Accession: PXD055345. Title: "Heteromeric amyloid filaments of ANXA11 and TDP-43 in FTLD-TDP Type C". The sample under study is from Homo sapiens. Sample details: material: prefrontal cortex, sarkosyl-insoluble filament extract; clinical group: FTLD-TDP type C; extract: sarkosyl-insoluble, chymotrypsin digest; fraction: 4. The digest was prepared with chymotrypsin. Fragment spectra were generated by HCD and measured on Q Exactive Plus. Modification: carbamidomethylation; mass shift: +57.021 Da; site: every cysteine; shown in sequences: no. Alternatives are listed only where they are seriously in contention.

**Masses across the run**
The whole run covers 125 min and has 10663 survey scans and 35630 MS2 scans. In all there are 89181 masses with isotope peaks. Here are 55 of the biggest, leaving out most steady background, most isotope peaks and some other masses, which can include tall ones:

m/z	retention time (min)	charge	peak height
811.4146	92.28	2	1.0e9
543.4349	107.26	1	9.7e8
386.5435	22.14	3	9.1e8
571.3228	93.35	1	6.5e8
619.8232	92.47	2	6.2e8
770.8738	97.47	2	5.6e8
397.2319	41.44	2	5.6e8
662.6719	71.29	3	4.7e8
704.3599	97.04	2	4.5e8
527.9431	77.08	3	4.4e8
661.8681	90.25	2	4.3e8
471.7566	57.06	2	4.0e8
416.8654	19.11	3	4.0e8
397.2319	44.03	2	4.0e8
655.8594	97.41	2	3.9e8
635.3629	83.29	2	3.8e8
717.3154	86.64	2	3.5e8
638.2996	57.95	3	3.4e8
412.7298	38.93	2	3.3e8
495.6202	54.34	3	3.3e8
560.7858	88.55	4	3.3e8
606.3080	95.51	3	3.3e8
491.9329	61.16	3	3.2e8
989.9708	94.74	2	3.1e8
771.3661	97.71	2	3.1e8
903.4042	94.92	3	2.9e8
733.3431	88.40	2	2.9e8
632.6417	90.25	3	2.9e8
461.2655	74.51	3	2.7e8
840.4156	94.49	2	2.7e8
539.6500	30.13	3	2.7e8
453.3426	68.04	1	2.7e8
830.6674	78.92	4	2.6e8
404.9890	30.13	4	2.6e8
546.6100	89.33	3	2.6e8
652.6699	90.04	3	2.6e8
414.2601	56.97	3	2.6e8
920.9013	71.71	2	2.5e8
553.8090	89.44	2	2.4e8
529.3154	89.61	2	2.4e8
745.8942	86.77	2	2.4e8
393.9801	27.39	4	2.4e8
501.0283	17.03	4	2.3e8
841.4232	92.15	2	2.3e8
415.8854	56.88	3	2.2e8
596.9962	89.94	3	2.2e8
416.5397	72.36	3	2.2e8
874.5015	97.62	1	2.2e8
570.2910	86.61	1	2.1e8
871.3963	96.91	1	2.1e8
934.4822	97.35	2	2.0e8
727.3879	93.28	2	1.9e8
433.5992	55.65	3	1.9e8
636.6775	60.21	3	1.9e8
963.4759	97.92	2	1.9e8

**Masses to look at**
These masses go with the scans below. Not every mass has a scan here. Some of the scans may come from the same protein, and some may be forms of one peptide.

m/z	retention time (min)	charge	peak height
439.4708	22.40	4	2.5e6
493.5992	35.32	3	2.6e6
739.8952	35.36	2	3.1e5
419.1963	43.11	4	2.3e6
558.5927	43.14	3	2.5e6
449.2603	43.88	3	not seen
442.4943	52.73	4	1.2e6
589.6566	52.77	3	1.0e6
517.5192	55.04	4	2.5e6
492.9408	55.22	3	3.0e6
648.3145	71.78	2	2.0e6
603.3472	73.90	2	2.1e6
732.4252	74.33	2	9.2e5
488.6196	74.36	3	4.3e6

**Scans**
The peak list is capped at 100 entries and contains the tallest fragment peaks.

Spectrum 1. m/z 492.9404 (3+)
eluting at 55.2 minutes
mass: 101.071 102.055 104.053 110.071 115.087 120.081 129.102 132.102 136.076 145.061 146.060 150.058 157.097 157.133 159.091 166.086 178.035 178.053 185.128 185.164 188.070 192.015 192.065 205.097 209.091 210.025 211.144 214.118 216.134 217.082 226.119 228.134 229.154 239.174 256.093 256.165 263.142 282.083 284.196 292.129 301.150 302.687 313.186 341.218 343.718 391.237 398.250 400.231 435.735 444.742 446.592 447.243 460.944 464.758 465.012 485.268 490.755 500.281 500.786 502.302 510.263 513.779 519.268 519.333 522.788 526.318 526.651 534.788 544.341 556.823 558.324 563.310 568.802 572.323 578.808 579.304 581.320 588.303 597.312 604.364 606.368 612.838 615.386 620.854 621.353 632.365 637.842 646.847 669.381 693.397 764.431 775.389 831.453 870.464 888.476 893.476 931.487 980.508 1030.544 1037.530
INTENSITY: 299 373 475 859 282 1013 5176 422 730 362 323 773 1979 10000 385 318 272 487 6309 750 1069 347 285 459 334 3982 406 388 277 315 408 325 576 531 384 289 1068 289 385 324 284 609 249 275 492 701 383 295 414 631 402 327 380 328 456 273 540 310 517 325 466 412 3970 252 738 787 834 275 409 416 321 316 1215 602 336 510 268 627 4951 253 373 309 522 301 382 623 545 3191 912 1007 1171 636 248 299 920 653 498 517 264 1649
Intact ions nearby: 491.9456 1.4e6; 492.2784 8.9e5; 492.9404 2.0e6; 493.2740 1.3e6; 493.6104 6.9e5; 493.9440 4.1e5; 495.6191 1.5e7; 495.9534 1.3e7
Ions assigned:
- y1, 150.058
- y2, 263.142
- y3, 391.237
- y4, 519.333
- y5, 606.368
- y6, 693.397
- y7, 764.431
- y8, 893.476
- y8^2+, 447.243
- y9, 980.508
- y9^2+, 490.755
- y10, 1037.530
- y10^2+, 519.268
- y11^2+, 568.802
- y12^2+, 597.312
- y13^2+, 646.847
- b2, 185.128
- b3, 284.196
- b4, 341.218
- y4-17, 502.302
- y10-18^2+, 510.263
- y12-18^2+, 588.303
- y13-18^2+, 637.842
- b12-18^2+, 534.788
- a2, 157.133
- int. VG-28, 129.102
- int. GS, 145.061
- int. VG, 157.097
- int. GVG, 214.118
- int. SK, 216.134
- int. SE, 217.082
- int. VGV, 256.165
- int. GVGS, 301.150
- int. VGVG, 313.186
- E immonium, 102.055
- M immonium, 104.053
Proposed peptide: ALVGVGSEASSKKLM (secure)
From: Cleavage and polyadenylation specificity factor subunit 6 (CPSF6, Q16630)

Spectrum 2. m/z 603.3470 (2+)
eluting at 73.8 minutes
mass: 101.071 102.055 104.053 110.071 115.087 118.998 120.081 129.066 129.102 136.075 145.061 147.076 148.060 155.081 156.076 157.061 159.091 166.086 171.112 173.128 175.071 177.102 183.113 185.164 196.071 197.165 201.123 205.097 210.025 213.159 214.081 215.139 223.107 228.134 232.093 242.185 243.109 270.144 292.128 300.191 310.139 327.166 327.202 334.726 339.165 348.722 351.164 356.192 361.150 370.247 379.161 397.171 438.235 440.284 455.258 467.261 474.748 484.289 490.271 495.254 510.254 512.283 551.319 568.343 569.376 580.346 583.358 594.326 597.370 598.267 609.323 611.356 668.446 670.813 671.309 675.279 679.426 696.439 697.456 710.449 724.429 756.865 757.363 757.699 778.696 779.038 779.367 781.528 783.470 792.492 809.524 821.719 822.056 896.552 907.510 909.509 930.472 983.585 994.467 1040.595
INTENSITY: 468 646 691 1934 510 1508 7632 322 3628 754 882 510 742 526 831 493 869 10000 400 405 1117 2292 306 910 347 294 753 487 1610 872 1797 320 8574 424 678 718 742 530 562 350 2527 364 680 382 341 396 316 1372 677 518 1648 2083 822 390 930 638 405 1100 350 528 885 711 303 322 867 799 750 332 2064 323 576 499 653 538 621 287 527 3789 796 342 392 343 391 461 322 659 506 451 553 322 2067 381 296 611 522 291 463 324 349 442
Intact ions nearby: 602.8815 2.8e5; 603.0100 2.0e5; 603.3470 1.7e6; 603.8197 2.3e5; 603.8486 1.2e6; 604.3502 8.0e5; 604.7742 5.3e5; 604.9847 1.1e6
Ions assigned:
- y1, 166.086
- y2, 223.107
- y3, 310.139
- y4, 397.171
- y5, 510.254
- y6, 609.323
- b2, 242.185
- b3, 370.247
- b4, 484.289
- b5, 597.370
- b6, 696.439
- b6^2+, 348.722
- b7, 809.524
- b8, 896.552
- b9, 983.585
- y2-18, 205.097
- y3-18, 292.128
- y4-18, 379.161
- b4-17, 467.261
- b5-17, 580.346
- b7-17, 792.492
- a5, 569.376
- a6, 668.446
- a7, 781.528
- int. SG, 145.061
- int. SS-28, 147.076
- int. SS-18, 157.061
- int. IS-28, 173.128
- int. SS, 175.071
- int. IS-18, 183.113
- int. IV-28, 185.164
- int. IS, 201.123
- int. IV, 213.159
- int. SSG-18, 214.081
- int. NI, 228.134
- int. SSG, 232.093
- int. QN, 243.109
- int. VIS, 300.191
- int. NIV, 327.202
- int. QNI, 356.192
- int. NIVI, 440.284
- int. QNIV, 455.258
- Q immonium, 101.071
- F immonium, 120.081
Proposed peptide: IKQNIVISSGF (secure)
From: FUN14 domain-containing protein 1 (FUNDC1, Q8IVP5)

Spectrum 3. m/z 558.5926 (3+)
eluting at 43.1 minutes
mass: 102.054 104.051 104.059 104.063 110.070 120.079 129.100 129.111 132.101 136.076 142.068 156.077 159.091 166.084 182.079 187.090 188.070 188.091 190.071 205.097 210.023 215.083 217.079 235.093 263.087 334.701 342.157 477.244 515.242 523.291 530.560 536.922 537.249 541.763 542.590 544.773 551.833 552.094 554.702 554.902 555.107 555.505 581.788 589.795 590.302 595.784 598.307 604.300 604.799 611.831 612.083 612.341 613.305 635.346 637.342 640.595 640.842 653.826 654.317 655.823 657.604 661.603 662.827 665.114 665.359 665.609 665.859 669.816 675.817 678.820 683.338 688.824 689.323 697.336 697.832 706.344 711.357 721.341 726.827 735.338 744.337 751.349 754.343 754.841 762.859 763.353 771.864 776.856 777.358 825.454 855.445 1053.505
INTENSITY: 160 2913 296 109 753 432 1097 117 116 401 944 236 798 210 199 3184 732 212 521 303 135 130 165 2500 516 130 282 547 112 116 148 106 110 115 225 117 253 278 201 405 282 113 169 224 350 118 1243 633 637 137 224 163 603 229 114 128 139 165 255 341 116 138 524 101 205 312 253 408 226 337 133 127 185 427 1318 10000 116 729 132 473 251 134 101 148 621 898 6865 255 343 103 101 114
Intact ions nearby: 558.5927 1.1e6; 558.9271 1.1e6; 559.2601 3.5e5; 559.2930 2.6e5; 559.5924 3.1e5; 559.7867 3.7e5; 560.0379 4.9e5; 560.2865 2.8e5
Ions assigned:
- y1, 205.097
- y2, 342.157
- y5, 683.338
- y7^2+, 477.244
- y8^2+, 541.763
- y9^2+, 598.307
- y10^2+, 662.827
- y11^2+, 706.344
- y12^2+, 771.864
- b2, 263.087
- b12^2+, 735.338
- y9-17^2+, 589.795
- y10-18^2+, 653.826
- y10-17^2+, 654.317
- y11-18^2+, 697.336
- y11-17^2+, 697.832
- y12-18^2+, 762.859
- y12-17^2+, 763.353
- b12-17^2+, 726.827
- a2, 235.093
- int. SE, 217.079
- E immonium, 102.054
- M immonium, 104.051
- H immonium, 110.070
- W immonium, 159.091
Proposed peptide: MMSELENRRGQHW (secure)
From: Adenylate kinase 4, mitochondrial (AK4, P27144)

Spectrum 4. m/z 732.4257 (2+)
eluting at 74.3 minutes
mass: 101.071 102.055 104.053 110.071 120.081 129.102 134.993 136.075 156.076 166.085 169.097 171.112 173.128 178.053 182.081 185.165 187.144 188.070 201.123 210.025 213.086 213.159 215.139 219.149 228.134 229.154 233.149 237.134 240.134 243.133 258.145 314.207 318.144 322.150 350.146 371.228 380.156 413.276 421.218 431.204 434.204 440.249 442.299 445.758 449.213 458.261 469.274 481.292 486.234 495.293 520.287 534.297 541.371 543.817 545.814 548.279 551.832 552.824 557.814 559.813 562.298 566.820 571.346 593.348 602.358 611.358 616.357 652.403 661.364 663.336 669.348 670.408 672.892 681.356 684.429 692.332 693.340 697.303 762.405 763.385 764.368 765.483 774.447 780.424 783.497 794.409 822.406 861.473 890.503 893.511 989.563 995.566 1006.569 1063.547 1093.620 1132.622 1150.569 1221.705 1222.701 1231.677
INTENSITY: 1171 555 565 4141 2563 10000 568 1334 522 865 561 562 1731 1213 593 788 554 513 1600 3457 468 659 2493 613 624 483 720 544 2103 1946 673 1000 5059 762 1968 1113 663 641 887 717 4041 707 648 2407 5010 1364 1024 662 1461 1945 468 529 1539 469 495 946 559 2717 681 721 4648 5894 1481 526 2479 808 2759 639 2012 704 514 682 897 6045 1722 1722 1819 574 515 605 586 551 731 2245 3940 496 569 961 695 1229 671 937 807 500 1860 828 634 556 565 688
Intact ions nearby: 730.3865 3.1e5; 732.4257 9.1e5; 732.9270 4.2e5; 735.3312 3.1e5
Ions assigned:
- y2, 233.149
- y4, 469.274
- y6, 681.356
- y7, 780.424
- y8, 893.511
- y10, 1093.620
- y11, 1221.705
- y11^2+, 611.358
- b2, 243.133
- b3, 371.228
- b4, 458.261
- b5, 571.346
- b6, 684.429
- b7, 783.497
- b9, 995.566
- b10, 1132.622
- b10^2+, 566.820
- b11^2+, 616.357
- b12^2+, 672.892
- y1-18, 102.055
- y3-18, 314.207
- y6-18, 663.336
- y7-18, 762.405
- y11-18^2+, 602.358
- b4-18, 440.249
- b7-18, 765.483
- b10-18^2+, 557.814
- a2, 215.139
- int. PDH, 350.146
- int. SLLV, 413.276
- int. KSLL, 442.299
- int. VPDH, 449.213
- int. PDHVI, 562.298
- H immonium, 110.071
- y11 isotope, 1222.701
Proposed peptide: IEKSLLVPDHVIT (secure)
From: Adenylate kinase 4, mitochondrial (AK4, P27144)

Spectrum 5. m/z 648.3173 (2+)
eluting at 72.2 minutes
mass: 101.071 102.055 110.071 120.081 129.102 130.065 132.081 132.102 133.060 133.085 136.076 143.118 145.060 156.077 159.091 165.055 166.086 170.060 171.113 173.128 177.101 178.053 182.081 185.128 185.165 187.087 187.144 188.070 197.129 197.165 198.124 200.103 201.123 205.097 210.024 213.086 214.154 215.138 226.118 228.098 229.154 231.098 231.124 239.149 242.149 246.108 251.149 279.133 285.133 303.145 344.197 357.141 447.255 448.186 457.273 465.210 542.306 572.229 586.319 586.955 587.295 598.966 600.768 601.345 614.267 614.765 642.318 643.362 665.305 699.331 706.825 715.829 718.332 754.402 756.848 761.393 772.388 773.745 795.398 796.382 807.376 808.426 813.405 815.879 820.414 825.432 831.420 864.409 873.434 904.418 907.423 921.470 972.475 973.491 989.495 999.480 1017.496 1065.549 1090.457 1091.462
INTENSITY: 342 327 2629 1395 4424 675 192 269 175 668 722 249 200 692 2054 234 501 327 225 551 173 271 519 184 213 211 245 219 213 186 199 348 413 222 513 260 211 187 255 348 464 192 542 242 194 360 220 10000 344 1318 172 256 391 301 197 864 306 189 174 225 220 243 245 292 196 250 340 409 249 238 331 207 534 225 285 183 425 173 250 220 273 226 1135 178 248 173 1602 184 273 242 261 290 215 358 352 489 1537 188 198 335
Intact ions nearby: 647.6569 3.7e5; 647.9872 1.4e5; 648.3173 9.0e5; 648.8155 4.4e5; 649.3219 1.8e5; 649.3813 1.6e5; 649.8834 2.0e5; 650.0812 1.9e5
Ions assigned:
- y1, 182.081
- y2, 279.133
- y3, 465.210
- y7, 921.470
- b2, 145.060
- b3, 246.108
- b7, 718.332
- b8, 831.420
- b9, 1017.496
- b3-18, 228.098
- b4-18, 357.141
- b6-18, 572.229
- b8-18, 813.405
- b9-18, 999.480
- a9, 989.495
- int. TNKI, 457.273
- int. NKIW, 542.306
- E immonium, 102.055
- Y immonium, 136.076
- W immonium, 159.091
Proposed peptide: SGTETNKIWPY (secure)
From: Adenylate kinase 4, mitochondrial (AK4, P27144) (or a close relative)

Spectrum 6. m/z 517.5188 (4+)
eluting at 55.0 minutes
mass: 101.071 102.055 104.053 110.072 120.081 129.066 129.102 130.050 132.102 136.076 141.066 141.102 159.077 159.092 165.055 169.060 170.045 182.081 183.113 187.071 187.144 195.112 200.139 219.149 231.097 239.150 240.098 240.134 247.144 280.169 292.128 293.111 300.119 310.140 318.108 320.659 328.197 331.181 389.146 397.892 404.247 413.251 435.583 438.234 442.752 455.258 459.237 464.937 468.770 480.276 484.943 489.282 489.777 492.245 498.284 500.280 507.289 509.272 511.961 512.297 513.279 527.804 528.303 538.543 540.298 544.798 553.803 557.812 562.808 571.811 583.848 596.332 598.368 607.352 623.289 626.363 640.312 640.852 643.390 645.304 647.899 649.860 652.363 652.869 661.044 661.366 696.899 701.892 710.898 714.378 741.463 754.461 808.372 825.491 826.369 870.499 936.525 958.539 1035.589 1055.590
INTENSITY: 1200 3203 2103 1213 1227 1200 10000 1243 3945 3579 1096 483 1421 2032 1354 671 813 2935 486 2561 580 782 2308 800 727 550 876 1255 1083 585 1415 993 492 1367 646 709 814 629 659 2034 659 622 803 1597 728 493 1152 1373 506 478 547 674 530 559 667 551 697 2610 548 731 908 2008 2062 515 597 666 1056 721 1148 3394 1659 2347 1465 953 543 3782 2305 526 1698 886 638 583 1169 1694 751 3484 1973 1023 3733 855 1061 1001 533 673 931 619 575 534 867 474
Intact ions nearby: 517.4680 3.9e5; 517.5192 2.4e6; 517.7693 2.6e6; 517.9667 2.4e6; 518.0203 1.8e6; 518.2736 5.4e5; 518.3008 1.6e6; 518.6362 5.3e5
Ions assigned:
- y1, 182.081
- y2, 310.140
- y3, 438.234
- y4, 509.272
- y5, 640.312
- y5^2+, 320.659
- y7, 826.369
- b4, 513.279
- b5, 626.363
- b6, 754.461
- b7, 825.491
- b7^2+, 413.251
- b9^2+, 507.289
- b10^2+, 571.811
- b12^2+, 649.860
- b13^2+, 714.378
- y2-18, 292.128
- y2-17, 293.111
- y4-17, 492.245
- y5-17, 623.289
- y7-18, 808.372
- b7-18^2+, 404.247
- b9-18^2+, 498.284
- b10-18^2+, 562.808
- b12-18^2+, 640.852
- a5, 598.368
- int. AKQ, 328.197
- int. MAK, 331.181
- int. GEMA, 389.146
- int. MAKQ, 459.237
- Q immonium, 101.071
- E immonium, 102.055
- M immonium, 104.053
- Y immonium, 136.076
Proposed peptide: LRENIKASTEVGEMAKQY (secure)
From: Adenylate kinase 4, mitochondrial (AK4, P27144)

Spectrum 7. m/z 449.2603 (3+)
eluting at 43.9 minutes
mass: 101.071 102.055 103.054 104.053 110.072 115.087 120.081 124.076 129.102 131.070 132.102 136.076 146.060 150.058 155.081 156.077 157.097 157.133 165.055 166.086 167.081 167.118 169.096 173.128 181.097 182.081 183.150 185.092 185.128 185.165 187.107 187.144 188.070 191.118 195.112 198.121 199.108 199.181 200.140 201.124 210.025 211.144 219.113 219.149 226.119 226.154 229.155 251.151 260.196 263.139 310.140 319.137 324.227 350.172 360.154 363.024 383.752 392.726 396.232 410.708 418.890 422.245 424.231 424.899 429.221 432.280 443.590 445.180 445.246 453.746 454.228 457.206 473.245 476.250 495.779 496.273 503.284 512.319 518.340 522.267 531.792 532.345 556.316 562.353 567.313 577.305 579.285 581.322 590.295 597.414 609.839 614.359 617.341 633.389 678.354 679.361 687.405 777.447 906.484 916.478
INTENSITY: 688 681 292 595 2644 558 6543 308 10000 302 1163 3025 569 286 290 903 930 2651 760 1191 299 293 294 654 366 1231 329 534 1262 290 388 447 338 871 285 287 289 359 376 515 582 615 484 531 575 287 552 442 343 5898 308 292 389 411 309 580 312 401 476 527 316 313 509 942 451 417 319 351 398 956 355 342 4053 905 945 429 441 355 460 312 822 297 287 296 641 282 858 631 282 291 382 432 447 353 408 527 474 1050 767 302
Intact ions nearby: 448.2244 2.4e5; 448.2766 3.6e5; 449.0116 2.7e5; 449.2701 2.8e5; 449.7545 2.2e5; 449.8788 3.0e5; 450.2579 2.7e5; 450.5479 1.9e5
Against scan 1, the neutral mass is about 131.04 Da lighter. Shared peaks include that scan's b2. Shifted by that mass: scan 1's y2 to 132.102 (y1 here), y3 to 260.196 (y2 here), y6 to 562.353 (y5 here), y7 to 633.389 (y6 here), y10 to 906.484 (y9 here).
Ions assigned:
- y1, 132.102
- y2, 260.196
- y5, 562.353
- y6, 633.389
- y9, 906.484
- y9^2+, 453.746
- y10^2+, 503.284
- y11^2+, 531.792
- y12^2+, 581.322
- b2, 185.128
- b2-18, 167.118
- a2, 157.133
- precursor-17^3+, 443.590
- E immonium, 102.055
Proposed peptide: ALVGVGSEASSKKL (probable)
From: Cleavage and polyadenylation specificity factor subunit 6 (CPSF6, Q16630)

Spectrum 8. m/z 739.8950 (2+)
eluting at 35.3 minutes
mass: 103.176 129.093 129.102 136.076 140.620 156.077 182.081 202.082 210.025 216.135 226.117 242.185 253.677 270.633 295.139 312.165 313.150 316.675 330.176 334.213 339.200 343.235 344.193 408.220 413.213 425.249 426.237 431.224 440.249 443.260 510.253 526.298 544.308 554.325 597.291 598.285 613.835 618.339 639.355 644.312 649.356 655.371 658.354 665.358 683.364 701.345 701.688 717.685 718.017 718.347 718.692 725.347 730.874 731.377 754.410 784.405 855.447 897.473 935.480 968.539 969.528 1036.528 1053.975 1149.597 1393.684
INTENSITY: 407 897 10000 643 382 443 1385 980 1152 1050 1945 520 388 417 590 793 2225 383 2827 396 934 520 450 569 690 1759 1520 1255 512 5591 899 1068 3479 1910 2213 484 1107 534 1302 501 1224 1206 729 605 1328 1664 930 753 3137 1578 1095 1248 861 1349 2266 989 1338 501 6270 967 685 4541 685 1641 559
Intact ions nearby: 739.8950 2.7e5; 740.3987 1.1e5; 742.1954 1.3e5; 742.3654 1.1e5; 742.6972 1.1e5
Ions assigned:
- y1, 182.081
- y4, 510.253
- y5, 597.291
- y6, 725.347
- y8, 935.480
- y9, 1036.528
- y10, 1149.597
- y11^2+, 639.355
- b2, 202.082
- b3, 330.176
- b4, 443.260
- b5, 544.308
- b9, 969.528
- b11^2+, 613.835
- b12^2+, 649.356
- b3-18, 312.165
- b3-17, 313.150
- b4-18, 425.249
- b4-17, 426.237
- b5-18, 526.298
- precursor-17^2+, 731.377
- int. SK, 216.135
- int. KI, 242.185
- int. PIQ, 339.200
- int. KIT, 343.235
- int. QSK, 344.193
- int. TPIQ, 440.249
- int. PIQSK, 554.325
- Y immonium, 136.076
Proposed peptide: SNKITPIQSKEAY (secure)
From: Adenylate kinase 4, mitochondrial (AK4, P27144)

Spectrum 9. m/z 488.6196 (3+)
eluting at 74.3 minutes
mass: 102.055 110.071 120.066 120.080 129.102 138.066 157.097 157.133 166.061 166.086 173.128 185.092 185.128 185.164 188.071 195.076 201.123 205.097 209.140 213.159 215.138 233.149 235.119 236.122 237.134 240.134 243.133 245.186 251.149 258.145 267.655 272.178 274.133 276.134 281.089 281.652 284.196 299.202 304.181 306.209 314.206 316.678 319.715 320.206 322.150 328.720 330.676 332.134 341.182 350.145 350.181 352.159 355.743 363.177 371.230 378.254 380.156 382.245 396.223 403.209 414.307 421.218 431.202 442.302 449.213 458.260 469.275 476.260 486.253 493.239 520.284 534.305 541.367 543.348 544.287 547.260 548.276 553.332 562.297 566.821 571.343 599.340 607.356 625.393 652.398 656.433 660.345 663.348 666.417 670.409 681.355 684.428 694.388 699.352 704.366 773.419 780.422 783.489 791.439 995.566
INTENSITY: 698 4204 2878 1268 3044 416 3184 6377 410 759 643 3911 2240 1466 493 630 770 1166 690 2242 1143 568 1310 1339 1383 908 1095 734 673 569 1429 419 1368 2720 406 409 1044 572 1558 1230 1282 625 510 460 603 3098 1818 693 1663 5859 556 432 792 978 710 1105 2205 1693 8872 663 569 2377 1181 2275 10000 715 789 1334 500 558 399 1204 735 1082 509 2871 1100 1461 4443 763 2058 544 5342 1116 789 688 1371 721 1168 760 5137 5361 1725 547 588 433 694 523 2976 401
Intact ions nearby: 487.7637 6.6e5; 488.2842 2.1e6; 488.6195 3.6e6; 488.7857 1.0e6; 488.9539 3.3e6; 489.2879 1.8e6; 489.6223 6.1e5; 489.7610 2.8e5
The same neutral mass as scan 4, in a different charge state and at about the same time. Shared peaks include that scan's b6, b7, b9, b10^2+, y2, y4, y6 and y7.
Ions assigned:
- y1, 120.066
- y2, 233.149
- y4, 469.275
- y6, 681.355
- y6^2+, 341.182
- y7, 780.422
- b2, 243.133
- b3, 371.230
- b4, 458.260
- b5, 571.343
- b6, 684.428
- b7, 783.489
- b9, 995.566
- b10^2+, 566.821
- y1-18, 102.055
- y3-18, 314.206
- y6-18, 663.348
- b5-18, 553.332
- b6-18, 666.417
- a2, 215.138
- a5, 543.348
- a6, 656.433
- int. PDH, 350.145
- int. DHV, 352.159
- int. KSLL, 442.302
- int. VPDH, 449.213
- int. PDHVI, 562.297
- H immonium, 110.071
Proposed peptide: IEKSLLVPDHVIT (secure)
From: Adenylate kinase 4, mitochondrial (AK4, P27144)

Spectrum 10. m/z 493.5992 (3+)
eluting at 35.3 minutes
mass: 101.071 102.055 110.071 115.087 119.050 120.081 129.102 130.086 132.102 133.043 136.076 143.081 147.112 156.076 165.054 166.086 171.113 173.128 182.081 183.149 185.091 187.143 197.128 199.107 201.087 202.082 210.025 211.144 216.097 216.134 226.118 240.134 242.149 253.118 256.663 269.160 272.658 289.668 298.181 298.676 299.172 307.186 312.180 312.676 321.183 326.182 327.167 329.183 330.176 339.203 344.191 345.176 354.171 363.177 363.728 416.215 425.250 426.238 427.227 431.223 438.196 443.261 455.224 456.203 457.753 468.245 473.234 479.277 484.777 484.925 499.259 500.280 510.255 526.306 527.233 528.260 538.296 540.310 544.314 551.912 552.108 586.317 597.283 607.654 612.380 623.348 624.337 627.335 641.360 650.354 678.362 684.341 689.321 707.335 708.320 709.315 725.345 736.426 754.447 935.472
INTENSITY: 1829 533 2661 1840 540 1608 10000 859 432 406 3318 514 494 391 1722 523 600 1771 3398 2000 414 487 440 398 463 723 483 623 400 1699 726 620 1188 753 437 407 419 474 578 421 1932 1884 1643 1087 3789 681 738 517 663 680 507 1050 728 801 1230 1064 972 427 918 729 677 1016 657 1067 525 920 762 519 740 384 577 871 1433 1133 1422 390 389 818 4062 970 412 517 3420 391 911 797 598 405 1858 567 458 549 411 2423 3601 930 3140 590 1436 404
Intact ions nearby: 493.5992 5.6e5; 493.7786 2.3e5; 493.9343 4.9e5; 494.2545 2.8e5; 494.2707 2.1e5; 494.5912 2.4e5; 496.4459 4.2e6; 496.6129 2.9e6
The same neutral mass as scan 8, in a different charge state and at about the same time. Recurring here: that scan's b2, b3, b4, b5, y1, y4, y5 and y6.
Ions assigned:
- y1, 182.081
- y2, 253.118
- y4, 510.255
- y5, 597.283
- y6, 725.345
- y6^2+, 363.177
- y8^2+, 468.245
- b2, 202.082
- b3, 330.176
- b4, 443.261
- b5, 544.314
- b5^2+, 272.658
- b6, 641.360
- b6^2+, 321.183
- b7, 754.447
- y6-18, 707.335
- y6-17, 708.320
- y6-18^2+, 354.171
- b4-18, 425.250
- b4-17, 426.238
- b6-18, 623.348
- b6-17, 624.337
- b6-18^2+, 312.180
- b10-18^2+, 540.310
- int. TP-28, 171.113
- int. PI-28, 183.149
- int. TP, 199.107
- int. EA, 201.087
- int. PI, 211.144
- int. QS, 216.097
- int. SK, 216.134
- int. IQ, 242.149
- int. QSK-18, 326.182
- int. SKE-18, 327.167
- int. IQS, 329.183
- int. PIQ, 339.203
- int. QSK, 344.191
- int. SKE, 345.176
- int. SKEA, 416.215
- int. QSKE, 473.234
- Q immonium, 101.071
- E immonium, 102.055
- Y immonium, 136.076
Proposed peptide: SNKITPIQSKEAY (secure)
From: Adenylate kinase 4, mitochondrial (AK4, P27144)

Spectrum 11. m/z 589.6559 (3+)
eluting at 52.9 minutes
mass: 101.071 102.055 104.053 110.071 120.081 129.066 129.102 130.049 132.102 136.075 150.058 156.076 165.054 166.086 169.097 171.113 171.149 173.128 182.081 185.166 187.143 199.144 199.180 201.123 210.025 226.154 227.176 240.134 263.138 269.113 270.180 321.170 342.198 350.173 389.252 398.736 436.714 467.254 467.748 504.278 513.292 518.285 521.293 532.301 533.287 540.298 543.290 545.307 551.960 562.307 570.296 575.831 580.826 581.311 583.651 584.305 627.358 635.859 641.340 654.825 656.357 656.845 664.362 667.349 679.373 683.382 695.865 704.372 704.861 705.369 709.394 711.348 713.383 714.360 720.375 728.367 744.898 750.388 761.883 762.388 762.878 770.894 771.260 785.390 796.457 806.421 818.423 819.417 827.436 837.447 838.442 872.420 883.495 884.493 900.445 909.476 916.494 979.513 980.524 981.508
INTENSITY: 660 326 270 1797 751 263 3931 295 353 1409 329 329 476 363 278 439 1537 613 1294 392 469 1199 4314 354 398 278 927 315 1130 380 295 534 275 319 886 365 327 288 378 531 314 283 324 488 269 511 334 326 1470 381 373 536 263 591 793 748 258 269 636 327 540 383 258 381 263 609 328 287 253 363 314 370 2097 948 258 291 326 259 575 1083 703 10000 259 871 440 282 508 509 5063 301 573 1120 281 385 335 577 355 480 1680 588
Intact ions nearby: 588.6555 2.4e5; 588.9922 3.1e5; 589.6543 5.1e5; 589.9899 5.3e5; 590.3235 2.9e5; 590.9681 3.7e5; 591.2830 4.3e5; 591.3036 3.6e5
Ions assigned:
- y1, 132.102
- y3, 389.252
- y4, 504.278
- y5, 641.340
- y5^2+, 321.170
- y6, 728.367
- y7, 785.390
- y8, 872.420
- y8^2+, 436.714
- y12^2+, 656.357
- y13^2+, 713.383
- y14^2+, 770.894
- y15^2+, 827.436
- y15^3+, 551.960
- b2, 227.176
- b3, 342.198
- b6, 683.382
- b7, 796.457
- b7^2+, 398.736
- b15^2+, 818.423
- y6-17, 711.348
- y13-18^2+, 704.372
- y13-17^2+, 704.861
- y14-18^2+, 761.883
- y14-17^2+, 762.388
- a2, 199.180
- precursor-18^3+, 583.651
- H immonium, 110.071
- y13-17^2+ isotope, 705.369
Proposed peptide: LLDNARIVSGSHDRTL (secure)
From: Autophagy-related protein 16-1 (ATG16L1, Q676U5)

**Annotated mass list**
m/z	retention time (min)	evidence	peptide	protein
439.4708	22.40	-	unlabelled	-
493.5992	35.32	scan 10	SNKITPIQSKEAY	AK4
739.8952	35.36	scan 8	SNKITPIQSKEAY	AK4
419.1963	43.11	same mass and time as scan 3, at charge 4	MMSELENRRGQHW	AK4
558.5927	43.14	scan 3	MMSELENRRGQHW	AK4
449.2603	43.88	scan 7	ALVGVGSEASSKKL	CPSF6
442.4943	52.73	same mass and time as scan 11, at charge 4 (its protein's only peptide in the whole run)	LLDNARIVSGSHDRTL	ATG16L1 (rests on one peptide)
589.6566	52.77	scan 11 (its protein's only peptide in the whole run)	LLDNARIVSGSHDRTL	ATG16L1 (rests on one peptide)
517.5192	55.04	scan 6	LRENIKASTEVGEMAKQY	AK4
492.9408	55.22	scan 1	ALVGVGSEASSKKLM	CPSF6
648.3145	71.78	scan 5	SGTETNKIWPY	AK4 (or a close relative)
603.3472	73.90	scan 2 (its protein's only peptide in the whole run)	IKQNIVISSGF	FUNDC1 (rests on one peptide)
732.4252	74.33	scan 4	IEKSLLVPDHVIT	AK4
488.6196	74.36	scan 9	IEKSLLVPDHVIT	AK4

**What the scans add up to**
- Scans 1 and 7: 2 peptides of Cleavage and polyadenylation specificity factor subunit 6 (CPSF6, Q16630). These scans cover residues 127-141 of its 551 residues.
- Scans 3, 4, 5, 6, 8, 9 and 10: 5 peptides of Adenylate kinase 4, mitochondrial (AK4, P27144). These scans cover residues 40-70, 73-85, 195-205 and 211-223 of its 223 residues. 1 of the peptides could also come from a close relative.